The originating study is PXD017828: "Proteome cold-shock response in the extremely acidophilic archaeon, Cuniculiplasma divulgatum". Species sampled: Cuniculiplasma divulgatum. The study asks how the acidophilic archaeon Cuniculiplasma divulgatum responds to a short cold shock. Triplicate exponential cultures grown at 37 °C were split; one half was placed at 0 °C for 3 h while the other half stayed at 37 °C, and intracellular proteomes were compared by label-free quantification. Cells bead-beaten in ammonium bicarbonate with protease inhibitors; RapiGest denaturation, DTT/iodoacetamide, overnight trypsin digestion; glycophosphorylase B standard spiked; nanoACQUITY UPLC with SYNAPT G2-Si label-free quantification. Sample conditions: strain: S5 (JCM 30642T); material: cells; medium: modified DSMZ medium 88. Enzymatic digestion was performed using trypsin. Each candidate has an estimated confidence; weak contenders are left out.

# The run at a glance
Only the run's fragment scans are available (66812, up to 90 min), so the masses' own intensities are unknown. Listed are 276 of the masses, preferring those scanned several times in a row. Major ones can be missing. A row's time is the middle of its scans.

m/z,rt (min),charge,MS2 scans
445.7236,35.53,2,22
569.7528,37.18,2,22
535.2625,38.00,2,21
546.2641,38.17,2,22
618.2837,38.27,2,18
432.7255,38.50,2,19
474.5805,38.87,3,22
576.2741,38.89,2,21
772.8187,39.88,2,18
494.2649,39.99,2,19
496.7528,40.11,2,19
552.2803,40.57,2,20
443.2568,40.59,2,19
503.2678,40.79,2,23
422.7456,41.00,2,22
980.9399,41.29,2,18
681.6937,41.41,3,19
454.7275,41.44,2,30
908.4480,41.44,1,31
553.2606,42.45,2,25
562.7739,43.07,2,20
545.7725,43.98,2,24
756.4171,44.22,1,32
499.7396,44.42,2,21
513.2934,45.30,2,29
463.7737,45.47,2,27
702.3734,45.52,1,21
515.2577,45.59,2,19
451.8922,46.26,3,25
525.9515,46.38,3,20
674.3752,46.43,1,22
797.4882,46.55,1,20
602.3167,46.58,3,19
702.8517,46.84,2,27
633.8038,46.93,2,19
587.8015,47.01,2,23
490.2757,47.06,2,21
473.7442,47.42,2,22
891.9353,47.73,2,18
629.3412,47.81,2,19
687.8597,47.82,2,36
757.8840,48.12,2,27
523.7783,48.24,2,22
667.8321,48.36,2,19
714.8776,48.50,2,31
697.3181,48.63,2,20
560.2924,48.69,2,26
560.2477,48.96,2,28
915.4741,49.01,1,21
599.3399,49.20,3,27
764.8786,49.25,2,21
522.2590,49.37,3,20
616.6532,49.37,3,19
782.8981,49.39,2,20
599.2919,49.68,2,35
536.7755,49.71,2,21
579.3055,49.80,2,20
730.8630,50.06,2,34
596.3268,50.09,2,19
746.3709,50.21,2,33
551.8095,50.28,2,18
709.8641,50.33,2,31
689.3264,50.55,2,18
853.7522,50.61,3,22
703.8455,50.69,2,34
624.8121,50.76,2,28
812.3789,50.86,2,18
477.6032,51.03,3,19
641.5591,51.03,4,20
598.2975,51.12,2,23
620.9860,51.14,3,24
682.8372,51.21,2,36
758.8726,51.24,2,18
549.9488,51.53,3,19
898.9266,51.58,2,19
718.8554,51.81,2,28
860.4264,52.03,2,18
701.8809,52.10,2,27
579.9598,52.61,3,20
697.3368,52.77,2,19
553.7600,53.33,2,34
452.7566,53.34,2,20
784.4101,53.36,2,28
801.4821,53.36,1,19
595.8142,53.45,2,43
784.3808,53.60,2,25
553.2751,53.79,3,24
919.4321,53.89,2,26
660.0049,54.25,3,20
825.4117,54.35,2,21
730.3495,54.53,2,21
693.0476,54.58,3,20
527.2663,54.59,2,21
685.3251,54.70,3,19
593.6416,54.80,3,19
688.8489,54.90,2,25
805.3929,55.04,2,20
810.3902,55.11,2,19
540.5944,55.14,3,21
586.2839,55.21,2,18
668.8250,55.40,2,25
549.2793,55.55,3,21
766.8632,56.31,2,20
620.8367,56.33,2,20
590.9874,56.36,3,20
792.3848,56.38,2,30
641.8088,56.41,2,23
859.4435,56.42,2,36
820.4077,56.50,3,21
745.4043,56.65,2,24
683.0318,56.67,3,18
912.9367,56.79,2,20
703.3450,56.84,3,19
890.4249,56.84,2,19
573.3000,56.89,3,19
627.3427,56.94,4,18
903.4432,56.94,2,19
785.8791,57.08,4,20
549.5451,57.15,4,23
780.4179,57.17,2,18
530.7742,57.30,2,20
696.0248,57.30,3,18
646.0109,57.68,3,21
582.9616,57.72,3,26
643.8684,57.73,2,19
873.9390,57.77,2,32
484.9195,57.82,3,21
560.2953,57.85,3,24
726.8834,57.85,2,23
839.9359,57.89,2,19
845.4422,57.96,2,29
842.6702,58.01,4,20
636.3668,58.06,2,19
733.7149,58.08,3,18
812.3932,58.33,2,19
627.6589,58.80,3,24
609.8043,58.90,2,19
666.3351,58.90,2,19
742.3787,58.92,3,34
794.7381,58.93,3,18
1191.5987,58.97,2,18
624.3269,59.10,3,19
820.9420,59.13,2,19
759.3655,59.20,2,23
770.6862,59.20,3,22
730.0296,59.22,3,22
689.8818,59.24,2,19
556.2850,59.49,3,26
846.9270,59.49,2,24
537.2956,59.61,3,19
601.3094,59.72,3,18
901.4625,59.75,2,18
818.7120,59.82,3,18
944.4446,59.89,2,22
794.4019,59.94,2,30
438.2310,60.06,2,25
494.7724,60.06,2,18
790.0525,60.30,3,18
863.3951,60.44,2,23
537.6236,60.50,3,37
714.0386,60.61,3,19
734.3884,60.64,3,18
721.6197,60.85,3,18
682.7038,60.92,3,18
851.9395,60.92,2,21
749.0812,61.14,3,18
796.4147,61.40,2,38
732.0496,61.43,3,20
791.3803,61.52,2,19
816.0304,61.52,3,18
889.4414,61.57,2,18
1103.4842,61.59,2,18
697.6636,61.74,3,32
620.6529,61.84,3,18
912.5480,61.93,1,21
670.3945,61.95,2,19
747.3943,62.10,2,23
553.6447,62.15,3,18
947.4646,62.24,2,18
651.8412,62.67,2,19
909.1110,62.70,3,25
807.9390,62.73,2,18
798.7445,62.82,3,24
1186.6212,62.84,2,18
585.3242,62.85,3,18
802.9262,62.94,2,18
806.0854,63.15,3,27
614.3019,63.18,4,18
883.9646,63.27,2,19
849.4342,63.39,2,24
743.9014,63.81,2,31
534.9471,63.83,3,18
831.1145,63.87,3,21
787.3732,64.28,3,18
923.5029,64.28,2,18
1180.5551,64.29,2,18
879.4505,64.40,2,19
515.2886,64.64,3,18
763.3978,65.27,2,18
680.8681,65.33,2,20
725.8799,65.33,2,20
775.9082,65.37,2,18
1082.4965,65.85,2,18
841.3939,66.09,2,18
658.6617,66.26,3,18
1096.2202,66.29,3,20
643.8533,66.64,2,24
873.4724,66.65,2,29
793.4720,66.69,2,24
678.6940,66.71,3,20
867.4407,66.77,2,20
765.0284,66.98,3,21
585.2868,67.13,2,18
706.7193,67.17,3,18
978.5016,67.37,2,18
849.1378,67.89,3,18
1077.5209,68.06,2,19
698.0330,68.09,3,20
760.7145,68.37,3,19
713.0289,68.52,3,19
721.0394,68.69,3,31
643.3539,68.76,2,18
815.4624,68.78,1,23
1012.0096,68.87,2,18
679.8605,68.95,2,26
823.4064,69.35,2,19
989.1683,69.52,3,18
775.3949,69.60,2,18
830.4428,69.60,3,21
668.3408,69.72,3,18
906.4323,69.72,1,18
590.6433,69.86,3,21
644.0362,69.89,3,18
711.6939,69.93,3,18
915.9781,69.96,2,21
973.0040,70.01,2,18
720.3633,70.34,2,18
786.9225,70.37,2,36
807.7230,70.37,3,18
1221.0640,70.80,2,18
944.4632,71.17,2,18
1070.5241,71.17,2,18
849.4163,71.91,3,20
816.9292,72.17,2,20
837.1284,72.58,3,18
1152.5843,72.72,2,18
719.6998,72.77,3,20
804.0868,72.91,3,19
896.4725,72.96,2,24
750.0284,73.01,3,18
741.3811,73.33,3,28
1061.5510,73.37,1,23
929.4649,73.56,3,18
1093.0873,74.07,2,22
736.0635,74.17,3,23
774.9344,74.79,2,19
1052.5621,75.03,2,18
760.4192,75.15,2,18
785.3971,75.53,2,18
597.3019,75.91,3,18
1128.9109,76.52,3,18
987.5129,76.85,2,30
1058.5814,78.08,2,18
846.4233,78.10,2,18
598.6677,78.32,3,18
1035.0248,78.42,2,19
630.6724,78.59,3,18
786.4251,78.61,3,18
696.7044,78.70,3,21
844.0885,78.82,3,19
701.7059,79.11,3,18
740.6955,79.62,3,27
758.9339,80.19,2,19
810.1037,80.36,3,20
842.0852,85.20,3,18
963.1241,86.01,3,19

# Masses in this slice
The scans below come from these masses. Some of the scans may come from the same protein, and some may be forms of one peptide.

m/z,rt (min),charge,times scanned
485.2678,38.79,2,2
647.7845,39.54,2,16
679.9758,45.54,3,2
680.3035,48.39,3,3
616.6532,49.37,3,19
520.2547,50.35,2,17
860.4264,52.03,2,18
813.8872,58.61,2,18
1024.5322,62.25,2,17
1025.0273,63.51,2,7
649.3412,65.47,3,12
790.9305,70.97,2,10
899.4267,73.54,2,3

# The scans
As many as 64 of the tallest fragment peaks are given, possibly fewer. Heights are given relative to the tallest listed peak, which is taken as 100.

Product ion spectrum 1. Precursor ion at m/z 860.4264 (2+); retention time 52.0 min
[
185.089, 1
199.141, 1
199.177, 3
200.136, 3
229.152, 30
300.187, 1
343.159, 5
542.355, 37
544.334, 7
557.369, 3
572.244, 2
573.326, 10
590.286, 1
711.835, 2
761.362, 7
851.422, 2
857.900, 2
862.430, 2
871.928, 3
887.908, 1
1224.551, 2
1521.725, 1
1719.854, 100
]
Peak annotations:
mz,ion
1224.551,y11
1521.725,y14
761.362,y14^2
199.141,b2
300.187,b3
851.422,p-H2O^2
1719.854,p
Top hit: VVTPVSSSDALEEVC[Carbamidomethyl]K 0.60
Source protein: Phosphomannomutase/phosphoglucomutase (CPM_0370, A0A1N5SY71), if the peptide is right

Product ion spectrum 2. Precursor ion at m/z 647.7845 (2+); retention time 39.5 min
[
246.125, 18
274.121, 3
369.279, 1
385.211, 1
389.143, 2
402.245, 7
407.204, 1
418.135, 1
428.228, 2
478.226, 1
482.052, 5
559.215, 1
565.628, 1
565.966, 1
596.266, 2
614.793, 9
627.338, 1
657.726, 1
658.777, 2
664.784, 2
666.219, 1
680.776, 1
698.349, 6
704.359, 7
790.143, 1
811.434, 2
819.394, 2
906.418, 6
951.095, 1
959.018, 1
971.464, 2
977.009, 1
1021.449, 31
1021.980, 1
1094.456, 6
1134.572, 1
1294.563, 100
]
Peak annotations:
mz,ion
704.359,y6
819.394,y7
906.418,y8
1021.449,y9
274.121,b2
389.143,b3
246.125,a2
1294.563,p
Top hit: C[Carbamidomethyl]IDSDGTELER 0.90
Source protein: Phosphomannomutase/phosphoglucomutase (CPM_0370, A0A1N5SY71)

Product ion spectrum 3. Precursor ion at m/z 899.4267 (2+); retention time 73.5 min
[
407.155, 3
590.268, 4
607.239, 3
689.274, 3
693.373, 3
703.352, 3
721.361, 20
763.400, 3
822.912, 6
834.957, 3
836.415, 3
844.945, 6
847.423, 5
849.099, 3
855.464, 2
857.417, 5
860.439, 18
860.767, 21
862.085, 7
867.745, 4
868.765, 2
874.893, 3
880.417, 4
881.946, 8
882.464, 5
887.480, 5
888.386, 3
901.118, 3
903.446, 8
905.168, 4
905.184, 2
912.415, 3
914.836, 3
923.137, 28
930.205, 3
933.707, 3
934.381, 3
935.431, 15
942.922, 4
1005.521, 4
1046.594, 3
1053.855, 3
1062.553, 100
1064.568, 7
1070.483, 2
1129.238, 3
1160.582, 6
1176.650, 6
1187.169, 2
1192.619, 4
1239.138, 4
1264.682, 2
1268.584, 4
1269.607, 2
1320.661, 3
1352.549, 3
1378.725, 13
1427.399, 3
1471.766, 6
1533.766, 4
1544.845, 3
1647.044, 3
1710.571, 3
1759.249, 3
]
Peak annotations:
mz,ion
763.400,y7
1005.521,y9
1320.661,y11
407.155,b3
607.239,b5
Top hit: NEYAEWEISLMDGIK 0.90
Source protein: Phosphomannomutase/phosphoglucomutase (CPM_0370, A0A1N5SY71)

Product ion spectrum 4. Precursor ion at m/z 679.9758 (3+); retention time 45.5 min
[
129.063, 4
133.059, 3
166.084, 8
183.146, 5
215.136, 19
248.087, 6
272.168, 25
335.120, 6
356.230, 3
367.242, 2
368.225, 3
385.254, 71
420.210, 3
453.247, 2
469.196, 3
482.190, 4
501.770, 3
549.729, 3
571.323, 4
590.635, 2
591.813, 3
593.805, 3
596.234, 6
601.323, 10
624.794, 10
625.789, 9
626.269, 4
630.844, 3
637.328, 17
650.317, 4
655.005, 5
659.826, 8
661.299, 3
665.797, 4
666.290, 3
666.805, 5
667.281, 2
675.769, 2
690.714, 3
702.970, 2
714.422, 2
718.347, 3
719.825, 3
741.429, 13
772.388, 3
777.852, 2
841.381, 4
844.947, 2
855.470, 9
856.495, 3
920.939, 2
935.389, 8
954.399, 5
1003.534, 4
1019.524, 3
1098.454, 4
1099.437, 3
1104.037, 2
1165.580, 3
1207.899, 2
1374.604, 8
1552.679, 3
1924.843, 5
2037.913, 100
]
Peak annotations:
mz,ion
626.269,y4
935.389,y7
1098.454,y8
549.729,y8^2
719.825,y12^2
841.381,y14^2
1924.843,y17
954.399,y17-NH3^2
2037.913,p
Top hit: LGGEENGGIIYGDHQYC[Carbamidomethyl]R 0.90
Source protein: Phosphomannomutase/phosphoglucomutase (CPM_0370, A0A1N5SY71)

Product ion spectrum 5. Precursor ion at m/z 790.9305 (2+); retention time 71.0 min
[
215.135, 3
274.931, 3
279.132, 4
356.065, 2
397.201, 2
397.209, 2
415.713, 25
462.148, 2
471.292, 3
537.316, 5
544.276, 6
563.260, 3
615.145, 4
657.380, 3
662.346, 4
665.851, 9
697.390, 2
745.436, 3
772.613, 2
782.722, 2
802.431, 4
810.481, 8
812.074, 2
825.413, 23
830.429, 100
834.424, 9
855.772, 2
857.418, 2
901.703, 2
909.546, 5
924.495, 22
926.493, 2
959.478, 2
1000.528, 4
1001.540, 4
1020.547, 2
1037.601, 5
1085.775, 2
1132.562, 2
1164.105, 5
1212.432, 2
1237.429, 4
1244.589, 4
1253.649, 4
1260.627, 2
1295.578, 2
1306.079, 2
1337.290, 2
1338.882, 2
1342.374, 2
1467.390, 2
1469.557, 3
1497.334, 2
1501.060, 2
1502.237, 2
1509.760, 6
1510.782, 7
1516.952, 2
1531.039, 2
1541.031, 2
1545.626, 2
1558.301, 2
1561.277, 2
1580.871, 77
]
Peak annotations:
mz,ion
924.495,y7
1253.649,y10
215.135,b2
657.380,b6
1020.547,y8-NH3
1580.871,p
Top hit: TLIDTLPQFYITR 0.90
Source protein: Phosphomannomutase/phosphoglucomutase (CPM_0370, A0A1N5SY71)

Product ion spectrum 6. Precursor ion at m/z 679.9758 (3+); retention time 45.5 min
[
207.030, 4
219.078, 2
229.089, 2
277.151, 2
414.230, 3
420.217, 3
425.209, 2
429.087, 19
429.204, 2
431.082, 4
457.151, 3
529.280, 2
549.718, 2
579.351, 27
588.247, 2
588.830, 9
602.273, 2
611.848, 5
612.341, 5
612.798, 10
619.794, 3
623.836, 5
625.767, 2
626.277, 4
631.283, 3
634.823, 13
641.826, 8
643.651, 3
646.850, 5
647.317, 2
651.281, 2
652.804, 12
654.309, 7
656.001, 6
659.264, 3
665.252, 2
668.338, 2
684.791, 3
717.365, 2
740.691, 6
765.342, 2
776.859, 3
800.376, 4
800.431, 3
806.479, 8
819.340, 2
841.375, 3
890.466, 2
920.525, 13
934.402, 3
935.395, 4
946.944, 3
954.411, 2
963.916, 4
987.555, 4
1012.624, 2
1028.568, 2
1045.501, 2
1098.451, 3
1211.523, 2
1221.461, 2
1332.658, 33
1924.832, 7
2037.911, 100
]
Same precursor as scan 4 and at about the same time. Shared peaks include scan 4's y4, y7, y8, y8^2, y14^2 and y17.
Peak annotations:
mz,ion
626.277,y4
935.395,y7
1098.451,y8
549.718,y8^2
1211.523,y9
776.859,y13^2
841.375,y14^2
934.402,y16^2
1924.832,y17
954.411,y17-NH3^2
2037.911,p
Top hit: LGGEENGGIIYGDHQYC[Carbamidomethyl]R 0.90
Source protein: Phosphomannomutase/phosphoglucomutase (CPM_0370, A0A1N5SY71)

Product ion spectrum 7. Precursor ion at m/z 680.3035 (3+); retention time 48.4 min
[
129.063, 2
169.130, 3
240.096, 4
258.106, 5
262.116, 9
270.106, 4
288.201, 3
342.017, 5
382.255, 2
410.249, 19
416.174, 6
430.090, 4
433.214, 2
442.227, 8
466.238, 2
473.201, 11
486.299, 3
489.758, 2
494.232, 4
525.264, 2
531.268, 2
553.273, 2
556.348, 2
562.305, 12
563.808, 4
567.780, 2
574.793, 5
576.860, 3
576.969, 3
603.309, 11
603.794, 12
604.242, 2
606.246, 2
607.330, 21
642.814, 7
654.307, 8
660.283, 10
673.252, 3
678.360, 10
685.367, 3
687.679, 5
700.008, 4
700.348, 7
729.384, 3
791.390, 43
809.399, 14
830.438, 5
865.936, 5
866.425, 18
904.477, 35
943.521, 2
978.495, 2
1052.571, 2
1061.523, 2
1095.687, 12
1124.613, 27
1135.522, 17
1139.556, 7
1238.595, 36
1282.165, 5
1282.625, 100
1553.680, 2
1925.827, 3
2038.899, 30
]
Peak annotations:
mz,ion
1553.680,y13
1925.827,y17
654.307,y10-NH3^2
2038.899,p
Top hit: LGGEEN[Deamidated]GGIIYGDHQYC[Carbamidomethyl]R 0.25
Source protein: Phosphomannomutase/phosphoglucomutase (CPM_0370, A0A1N5SY71), if the peptide is right

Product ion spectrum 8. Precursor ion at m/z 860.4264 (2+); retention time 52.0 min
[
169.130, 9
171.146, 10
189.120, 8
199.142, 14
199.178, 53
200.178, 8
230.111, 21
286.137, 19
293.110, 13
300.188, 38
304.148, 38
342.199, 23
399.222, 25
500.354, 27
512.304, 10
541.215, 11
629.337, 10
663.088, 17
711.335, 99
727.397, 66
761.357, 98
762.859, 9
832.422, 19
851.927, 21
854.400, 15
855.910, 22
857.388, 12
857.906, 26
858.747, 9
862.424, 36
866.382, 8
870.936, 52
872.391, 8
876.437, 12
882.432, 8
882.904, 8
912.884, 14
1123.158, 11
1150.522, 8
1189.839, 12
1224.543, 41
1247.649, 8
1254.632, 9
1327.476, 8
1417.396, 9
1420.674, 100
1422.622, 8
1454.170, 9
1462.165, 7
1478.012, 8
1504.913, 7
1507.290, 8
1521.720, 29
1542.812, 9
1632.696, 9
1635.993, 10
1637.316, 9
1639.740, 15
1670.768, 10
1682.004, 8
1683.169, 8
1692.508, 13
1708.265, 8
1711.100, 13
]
Peak annotations:
mz,ion
1224.543,y11
1420.674,y13
1521.720,y14
761.357,y14^2
199.142,b2
300.188,b3
171.146,a2
851.927,p-NH3^2
Top hit: VVTPVSSSDALEEVC[Carbamidomethyl]K 0.60
Source protein: Phosphomannomutase/phosphoglucomutase (CPM_0370, A0A1N5SY71), if the peptide is right

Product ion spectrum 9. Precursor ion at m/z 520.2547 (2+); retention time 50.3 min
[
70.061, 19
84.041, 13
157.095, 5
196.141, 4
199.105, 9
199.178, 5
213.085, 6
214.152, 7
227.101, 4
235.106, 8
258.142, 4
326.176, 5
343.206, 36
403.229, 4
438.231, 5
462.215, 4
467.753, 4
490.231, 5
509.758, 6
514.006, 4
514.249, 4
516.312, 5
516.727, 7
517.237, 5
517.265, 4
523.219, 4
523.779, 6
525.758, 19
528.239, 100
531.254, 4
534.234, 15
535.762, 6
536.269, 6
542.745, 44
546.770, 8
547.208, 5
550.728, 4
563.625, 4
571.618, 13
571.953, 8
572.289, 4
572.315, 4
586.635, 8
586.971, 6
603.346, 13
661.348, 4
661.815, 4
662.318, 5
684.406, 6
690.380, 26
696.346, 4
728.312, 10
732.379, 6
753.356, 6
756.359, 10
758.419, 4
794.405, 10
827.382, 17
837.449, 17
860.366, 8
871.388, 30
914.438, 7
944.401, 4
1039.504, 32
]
Peak annotations:
mz,ion
403.229,y3
516.312,y4
603.346,y5
690.380,y6
837.449,y7
1039.504,p
Top hit: SDFSSLVER 0.90
Source protein: Phosphomannomutase/phosphoglucomutase (CPM_0370, A0A1N5SY71)

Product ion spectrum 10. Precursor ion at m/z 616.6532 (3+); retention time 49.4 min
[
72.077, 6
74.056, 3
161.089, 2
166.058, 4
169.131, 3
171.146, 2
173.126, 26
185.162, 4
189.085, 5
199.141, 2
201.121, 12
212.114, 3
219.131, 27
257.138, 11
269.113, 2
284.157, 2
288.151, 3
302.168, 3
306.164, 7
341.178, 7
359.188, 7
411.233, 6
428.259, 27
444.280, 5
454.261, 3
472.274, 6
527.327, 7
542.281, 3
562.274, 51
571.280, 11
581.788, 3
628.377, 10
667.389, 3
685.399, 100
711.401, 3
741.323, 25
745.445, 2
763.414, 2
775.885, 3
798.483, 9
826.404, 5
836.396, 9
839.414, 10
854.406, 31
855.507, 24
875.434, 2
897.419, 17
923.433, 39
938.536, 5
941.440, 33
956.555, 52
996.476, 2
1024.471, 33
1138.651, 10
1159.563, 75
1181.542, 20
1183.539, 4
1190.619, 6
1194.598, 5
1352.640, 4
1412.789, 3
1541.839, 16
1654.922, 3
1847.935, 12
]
Peak annotations:
mz,ion
1352.640,y12
199.141,b2
171.146,a2
1847.935,p
Top hit: VVTPVSSSDALEEVC[Carbamidomethyl]KK 0.60
Source protein: Phosphomannomutase/phosphoglucomutase (CPM_0370, A0A1N5SY71), if the peptide is right

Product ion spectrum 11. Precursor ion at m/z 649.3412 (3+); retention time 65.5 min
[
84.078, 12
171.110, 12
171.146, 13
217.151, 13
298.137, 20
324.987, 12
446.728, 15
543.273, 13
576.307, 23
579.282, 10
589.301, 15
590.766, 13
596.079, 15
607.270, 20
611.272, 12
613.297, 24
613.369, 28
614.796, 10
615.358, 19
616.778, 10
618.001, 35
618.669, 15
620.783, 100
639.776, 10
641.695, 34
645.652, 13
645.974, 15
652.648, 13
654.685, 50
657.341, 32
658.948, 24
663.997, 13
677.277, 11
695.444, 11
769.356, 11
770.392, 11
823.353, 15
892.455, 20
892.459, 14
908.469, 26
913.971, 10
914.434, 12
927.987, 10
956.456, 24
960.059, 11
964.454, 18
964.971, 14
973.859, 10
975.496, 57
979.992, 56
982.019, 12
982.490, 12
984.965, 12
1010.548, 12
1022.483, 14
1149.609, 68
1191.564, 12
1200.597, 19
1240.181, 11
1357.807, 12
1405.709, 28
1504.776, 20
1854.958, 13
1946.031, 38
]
Peak annotations:
mz,ion
892.455,y8
446.728,y8^2
1191.564,y11
1405.709,y13
1504.776,y14
171.110,b2
908.469,y18-NH3^2
1946.031,p
Top hit: LGATVVTLNANPDGLFTSR 0.90
Source protein: Phosphomannomutase/phosphoglucomutase (CPM_0370, A0A1N5SY71)

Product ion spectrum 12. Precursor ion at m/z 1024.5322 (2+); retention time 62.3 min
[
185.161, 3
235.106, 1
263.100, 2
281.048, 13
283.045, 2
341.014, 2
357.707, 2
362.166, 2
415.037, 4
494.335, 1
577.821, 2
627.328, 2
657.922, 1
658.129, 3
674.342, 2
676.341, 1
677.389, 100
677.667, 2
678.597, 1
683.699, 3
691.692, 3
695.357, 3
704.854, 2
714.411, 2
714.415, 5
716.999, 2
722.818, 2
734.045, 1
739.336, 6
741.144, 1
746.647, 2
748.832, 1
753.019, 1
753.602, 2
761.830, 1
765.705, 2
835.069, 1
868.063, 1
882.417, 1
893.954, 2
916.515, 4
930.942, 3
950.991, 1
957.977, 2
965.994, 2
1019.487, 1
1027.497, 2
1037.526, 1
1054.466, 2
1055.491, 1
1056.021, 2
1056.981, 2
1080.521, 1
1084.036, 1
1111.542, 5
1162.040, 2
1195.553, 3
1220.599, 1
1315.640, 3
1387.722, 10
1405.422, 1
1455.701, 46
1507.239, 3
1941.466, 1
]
Peak annotations:
mz,ion
714.415,y6
916.515,y8
1019.487,b11
965.994,y19-H2O^2
Top hit: VAVDTGNGAAYLTTPELLSR 0.60
Source protein: Phosphomannomutase/phosphoglucomutase (CPM_0370, A0A1N5SY71), if the peptide is right

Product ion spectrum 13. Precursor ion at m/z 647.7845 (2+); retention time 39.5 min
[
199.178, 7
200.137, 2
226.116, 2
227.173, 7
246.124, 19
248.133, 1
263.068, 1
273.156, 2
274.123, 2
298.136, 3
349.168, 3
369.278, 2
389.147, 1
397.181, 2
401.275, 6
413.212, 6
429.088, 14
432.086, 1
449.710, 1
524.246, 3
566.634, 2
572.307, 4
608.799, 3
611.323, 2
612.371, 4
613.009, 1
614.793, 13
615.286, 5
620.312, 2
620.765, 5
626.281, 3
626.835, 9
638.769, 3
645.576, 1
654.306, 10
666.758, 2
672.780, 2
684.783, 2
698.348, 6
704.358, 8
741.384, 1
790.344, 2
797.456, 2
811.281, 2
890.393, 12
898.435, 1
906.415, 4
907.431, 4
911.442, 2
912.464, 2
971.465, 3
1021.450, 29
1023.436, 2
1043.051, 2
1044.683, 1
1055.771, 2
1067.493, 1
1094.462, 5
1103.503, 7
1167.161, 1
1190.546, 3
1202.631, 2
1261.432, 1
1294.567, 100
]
The same precursor as scan 2 and at about the same time. Shared peaks include that scan's b2, b3, y6, y8 and y9.
Peak annotations:
mz,ion
704.358,y6
906.415,y8
1021.450,y9
274.123,b2
389.147,b3
246.124,a2
638.769,p-H2O^2
1294.567,p
Top hit: C[Carbamidomethyl]IDSDGTELER 0.90
Source protein: Phosphomannomutase/phosphoglucomutase (CPM_0370, A0A1N5SY71)

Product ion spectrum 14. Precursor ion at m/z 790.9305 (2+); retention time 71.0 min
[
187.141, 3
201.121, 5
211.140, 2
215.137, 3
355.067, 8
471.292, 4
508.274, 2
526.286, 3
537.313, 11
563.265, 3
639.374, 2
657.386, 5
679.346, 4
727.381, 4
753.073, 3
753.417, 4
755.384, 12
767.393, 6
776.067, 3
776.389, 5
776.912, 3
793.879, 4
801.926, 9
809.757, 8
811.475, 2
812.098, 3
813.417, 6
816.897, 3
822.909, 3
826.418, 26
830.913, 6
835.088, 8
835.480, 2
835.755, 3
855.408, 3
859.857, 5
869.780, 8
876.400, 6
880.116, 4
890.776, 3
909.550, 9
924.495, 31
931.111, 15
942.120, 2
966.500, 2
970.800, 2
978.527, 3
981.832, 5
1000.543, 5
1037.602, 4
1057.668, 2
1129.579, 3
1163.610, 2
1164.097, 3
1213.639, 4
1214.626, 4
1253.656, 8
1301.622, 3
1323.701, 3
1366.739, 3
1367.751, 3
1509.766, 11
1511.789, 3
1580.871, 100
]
The same precursor as scan 5 and at about the same time. Shared peaks include scan 5's b2, b6, y7 and y10.
Peak annotations:
mz,ion
924.495,y7
1253.656,y10
1366.739,y11
215.137,b2
657.386,b6
526.286,b5-H2O
639.374,b6-H2O
1580.871,p
1367.751,y11 M+1
Top hit: TLIDTLPQFYITR 0.90
Source protein: Phosphomannomutase/phosphoglucomutase (CPM_0370, A0A1N5SY71)

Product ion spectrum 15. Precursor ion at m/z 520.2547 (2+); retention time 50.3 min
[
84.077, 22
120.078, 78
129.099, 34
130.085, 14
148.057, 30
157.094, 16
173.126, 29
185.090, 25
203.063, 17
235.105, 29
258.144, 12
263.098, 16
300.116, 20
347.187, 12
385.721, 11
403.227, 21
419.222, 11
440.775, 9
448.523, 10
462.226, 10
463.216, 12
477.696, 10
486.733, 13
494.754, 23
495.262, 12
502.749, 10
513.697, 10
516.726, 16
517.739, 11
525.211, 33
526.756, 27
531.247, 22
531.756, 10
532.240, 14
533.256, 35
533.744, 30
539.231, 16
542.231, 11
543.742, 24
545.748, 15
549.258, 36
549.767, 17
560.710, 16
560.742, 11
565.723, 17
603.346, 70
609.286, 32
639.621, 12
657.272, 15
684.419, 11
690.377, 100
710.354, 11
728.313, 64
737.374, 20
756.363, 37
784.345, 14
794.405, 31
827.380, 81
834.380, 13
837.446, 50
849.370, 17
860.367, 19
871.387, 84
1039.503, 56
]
The same precursor as scan 9 and at about the same time. Recurring here: scan 9's y3, y5, y6 and y7.
Peak annotations:
mz,ion
403.227,y3
603.346,y5
690.377,y6
837.446,y7
419.222,y7^2
203.063,b2
1039.503,p
120.078,imm F
Top hit: SDFSSLVER 0.98
Source protein: Phosphomannomutase/phosphoglucomutase (CPM_0370, A0A1N5SY71)

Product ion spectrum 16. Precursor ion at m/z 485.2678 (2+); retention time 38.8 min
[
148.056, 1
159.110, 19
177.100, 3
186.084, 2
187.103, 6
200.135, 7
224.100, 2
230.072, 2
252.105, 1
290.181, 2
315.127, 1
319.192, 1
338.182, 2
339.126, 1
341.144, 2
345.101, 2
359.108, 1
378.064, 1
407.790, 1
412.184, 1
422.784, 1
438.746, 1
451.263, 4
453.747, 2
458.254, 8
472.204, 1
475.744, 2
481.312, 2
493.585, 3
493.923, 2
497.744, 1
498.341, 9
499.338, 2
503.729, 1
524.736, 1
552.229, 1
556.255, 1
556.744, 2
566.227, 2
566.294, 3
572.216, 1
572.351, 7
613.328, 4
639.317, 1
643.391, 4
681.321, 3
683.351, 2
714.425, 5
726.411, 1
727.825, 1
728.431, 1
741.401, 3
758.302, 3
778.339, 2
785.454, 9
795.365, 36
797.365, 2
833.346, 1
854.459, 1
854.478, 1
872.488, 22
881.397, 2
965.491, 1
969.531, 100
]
Peak annotations:
mz,ion
498.341,y4
728.431,y6
785.454,y7
872.488,y8
472.204,b5
481.312,y4-NH3
854.478,y8-H2O
224.100,b3-H2O
Top hit: PSGTEPIIR 0.70
Source protein: Phosphomannomutase/phosphoglucomutase (CPM_0370, A0A1N5SY71), if the peptide is right

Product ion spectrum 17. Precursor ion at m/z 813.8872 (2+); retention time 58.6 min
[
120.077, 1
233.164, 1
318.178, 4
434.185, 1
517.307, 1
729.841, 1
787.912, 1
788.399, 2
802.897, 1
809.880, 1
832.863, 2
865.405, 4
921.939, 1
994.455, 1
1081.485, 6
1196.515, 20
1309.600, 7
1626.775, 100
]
Peak annotations:
mz,ion
434.185,y4
865.405,y8
994.455,y9
1081.485,y10
1196.515,y11
1309.600,y12
318.178,b3
1626.775,p
Top hit: AVFIDSEGNFIDGDK 0.90
Source protein: Phosphomannomutase/phosphoglucomutase (CPM_0370, A0A1N5SY71)

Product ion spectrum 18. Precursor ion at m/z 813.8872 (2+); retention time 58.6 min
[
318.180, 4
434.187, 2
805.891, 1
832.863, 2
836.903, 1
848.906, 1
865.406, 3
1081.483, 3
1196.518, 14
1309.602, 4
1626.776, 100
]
Same precursor as scan 17 and at about the same time. The peaks in common include scan 17's b3, y4, y8, y10, y11 and y12.
Peak annotations:
mz,ion
434.187,y4
865.406,y8
1081.483,y10
1196.518,y11
1309.602,y12
318.180,b3
1626.776,p
Top hit: AVFIDSEGNFIDGDK 0.90
Source protein: Phosphomannomutase/phosphoglucomutase (CPM_0370, A0A1N5SY71)

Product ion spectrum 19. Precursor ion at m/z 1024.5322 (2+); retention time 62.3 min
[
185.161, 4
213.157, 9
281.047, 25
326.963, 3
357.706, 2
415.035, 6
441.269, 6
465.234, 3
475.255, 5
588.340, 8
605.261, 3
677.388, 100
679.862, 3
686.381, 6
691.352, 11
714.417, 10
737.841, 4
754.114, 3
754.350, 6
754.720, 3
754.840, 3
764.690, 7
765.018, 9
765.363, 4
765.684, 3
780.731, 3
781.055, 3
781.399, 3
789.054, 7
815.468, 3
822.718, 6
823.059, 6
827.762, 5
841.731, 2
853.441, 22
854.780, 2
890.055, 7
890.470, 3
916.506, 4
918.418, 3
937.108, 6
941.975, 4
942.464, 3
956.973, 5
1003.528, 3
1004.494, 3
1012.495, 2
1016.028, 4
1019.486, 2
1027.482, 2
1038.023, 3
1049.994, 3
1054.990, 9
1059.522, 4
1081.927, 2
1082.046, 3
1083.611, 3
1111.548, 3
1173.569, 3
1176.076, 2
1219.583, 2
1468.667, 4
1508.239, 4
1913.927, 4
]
Peak annotations:
mz,ion
714.417,y6
815.468,y7
916.506,y8
1019.486,b11
1016.028,p-NH3^2
Top hit: VAVDTGNGAAYLTTPELLSR 0.60
Source protein: Phosphomannomutase/phosphoglucomutase (CPM_0370, A0A1N5SY71), if the peptide is right

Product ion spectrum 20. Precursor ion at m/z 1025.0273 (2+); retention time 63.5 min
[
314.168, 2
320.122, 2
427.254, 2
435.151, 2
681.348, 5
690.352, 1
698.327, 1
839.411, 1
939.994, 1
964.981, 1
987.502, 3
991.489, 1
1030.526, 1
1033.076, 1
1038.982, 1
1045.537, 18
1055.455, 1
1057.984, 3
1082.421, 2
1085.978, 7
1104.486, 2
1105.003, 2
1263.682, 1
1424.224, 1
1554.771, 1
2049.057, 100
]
Peak annotations:
mz,ion
1263.682,y11
939.994,y18^2
2049.057,p
Top hit: VAVDTGN[Deamidated]GAAYLTTPELLSR 0.40
Source protein: Phosphomannomutase/phosphoglucomutase (CPM_0370, A0A1N5SY71), if the peptide is right

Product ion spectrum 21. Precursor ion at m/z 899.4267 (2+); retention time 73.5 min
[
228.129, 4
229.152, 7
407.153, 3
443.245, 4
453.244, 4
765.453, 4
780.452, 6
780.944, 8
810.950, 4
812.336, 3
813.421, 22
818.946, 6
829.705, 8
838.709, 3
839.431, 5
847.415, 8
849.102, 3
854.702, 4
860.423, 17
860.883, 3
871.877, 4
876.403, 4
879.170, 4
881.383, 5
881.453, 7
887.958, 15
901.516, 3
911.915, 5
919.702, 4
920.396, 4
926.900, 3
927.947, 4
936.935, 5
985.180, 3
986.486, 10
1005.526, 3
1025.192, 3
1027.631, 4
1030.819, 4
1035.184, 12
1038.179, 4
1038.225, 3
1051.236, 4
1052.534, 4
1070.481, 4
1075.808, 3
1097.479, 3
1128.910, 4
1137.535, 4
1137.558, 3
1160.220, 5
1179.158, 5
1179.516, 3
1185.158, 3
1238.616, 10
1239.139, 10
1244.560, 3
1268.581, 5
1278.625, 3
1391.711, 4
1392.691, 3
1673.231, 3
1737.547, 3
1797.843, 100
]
Peak annotations:
mz,ion
1005.526,y9
1391.711,y12
407.153,b3
1797.843,p
Top hit: NEYAEWEISLMDGIK 0.60
Source protein: Phosphomannomutase/phosphoglucomutase (CPM_0370, A0A1N5SY71), if the peptide is right

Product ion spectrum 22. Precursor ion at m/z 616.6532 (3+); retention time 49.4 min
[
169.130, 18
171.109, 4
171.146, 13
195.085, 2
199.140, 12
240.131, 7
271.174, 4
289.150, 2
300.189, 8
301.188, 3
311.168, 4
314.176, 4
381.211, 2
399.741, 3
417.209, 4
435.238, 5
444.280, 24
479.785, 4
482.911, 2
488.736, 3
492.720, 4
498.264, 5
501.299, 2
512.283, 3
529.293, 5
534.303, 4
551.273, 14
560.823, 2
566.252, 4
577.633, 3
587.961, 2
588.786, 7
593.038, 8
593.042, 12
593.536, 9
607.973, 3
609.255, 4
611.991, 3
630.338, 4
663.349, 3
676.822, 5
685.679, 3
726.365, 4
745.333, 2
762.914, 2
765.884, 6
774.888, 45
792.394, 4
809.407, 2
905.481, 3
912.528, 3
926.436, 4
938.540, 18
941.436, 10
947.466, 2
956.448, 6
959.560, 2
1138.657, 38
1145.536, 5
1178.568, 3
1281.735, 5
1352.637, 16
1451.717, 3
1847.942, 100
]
Peak annotations:
mz,ion
435.238,y3
534.303,y4
663.349,y5
792.394,y6
905.481,y7
1178.568,y10
1352.637,y12
676.822,y12^2
1451.717,y13
726.365,y13^2
774.888,y14^2
199.140,b2
300.189,b3
765.884,y14-H2O^2
171.146,a2
1847.942,p
Top hit: VVTPVSSSDALEEVC[Carbamidomethyl]KK 0.99
Source protein: Phosphomannomutase/phosphoglucomutase (CPM_0370, A0A1N5SY71)

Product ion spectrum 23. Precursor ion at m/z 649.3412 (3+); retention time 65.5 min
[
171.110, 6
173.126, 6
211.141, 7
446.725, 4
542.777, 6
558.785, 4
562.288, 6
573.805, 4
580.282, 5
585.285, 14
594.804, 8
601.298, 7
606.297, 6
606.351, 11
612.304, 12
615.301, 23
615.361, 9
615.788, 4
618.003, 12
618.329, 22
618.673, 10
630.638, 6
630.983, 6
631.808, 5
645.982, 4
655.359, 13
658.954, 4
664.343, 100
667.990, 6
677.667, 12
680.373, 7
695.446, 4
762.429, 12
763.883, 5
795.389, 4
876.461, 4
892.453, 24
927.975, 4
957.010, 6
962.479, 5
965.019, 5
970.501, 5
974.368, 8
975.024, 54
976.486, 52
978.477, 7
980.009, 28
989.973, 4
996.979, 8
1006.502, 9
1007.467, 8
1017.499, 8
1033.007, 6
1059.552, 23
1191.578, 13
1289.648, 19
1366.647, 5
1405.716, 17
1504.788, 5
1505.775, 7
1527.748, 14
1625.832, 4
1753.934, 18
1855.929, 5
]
The same precursor as scan 11 and at about the same time. Recurring here: that scan's b2, y8, y8^2, y11, y13 and y14.
Peak annotations:
mz,ion
680.373,y6
795.389,y7
892.453,y8
446.725,y8^2
1006.502,y9
1191.578,y11
1405.716,y13
1504.788,y14
171.110,b2
1753.934,b18-H2O
Top hit: LGATVVTLNANPDGLFTSR 0.90
Source protein: Phosphomannomutase/phosphoglucomutase (CPM_0370, A0A1N5SY71)

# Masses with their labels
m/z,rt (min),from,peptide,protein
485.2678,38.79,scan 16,PSGTEPIIR (uncertain),"Phosphomannomutase/phosphoglucomutase (A0A1N5SY71), if the peptide is right"
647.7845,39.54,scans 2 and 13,C[Carbamidomethyl]IDSDGTELER,Phosphomannomutase/phosphoglucomutase (A0A1N5SY71)
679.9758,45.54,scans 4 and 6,LGGEENGGIIYGDHQYC[Carbamidomethyl]R,Phosphomannomutase/phosphoglucomutase (A0A1N5SY71)
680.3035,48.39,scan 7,LGGEEN[Deamidated]GGIIYGDHQYC[Carbamidomethyl]R (only a guess),"Phosphomannomutase/phosphoglucomutase (A0A1N5SY71), if the peptide is right"
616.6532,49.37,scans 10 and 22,VVTPVSSSDALEEVC[Carbamidomethyl]KK,Phosphomannomutase/phosphoglucomutase (A0A1N5SY71)
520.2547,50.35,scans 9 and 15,SDFSSLVER,Phosphomannomutase/phosphoglucomutase (A0A1N5SY71)
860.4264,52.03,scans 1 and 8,VVTPVSSSDALEEVC[Carbamidomethyl]K (uncertain),"Phosphomannomutase/phosphoglucomutase (A0A1N5SY71), if the peptide is right"
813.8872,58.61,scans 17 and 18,AVFIDSEGNFIDGDK,Phosphomannomutase/phosphoglucomutase (A0A1N5SY71)
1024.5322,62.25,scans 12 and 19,VAVDTGNGAAYLTTPELLSR (uncertain),"Phosphomannomutase/phosphoglucomutase (A0A1N5SY71), if the peptide is right"
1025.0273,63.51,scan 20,VAVDTGN[Deamidated]GAAYLTTPELLSR (only a guess),"Phosphomannomutase/phosphoglucomutase (A0A1N5SY71), if the peptide is right"
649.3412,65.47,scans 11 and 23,LGATVVTLNANPDGLFTSR,Phosphomannomutase/phosphoglucomutase (A0A1N5SY71)
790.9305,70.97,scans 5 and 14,TLIDTLPQFYITR,Phosphomannomutase/phosphoglucomutase (A0A1N5SY71)
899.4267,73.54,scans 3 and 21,NEYAEWEISLMDGIK,Phosphomannomutase/phosphoglucomutase (A0A1N5SY71)

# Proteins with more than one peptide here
- Scans 2, 3, 4, 5, 6, 9, 11, 13, 14, 15, 17, 18, 22 and 23: 8 peptides of Phosphomannomutase/phosphoglucomutase (CPM_0370, A0A1N5SY71). These scans cover residues 111-121, 197-215, 249-263, 279-295, 321-338, 360-372, 379-387 and 390-404 of its 448 residues. Scans 1, 7, 8, 10, 12, 16, 19, 20 and 21 may belong here too.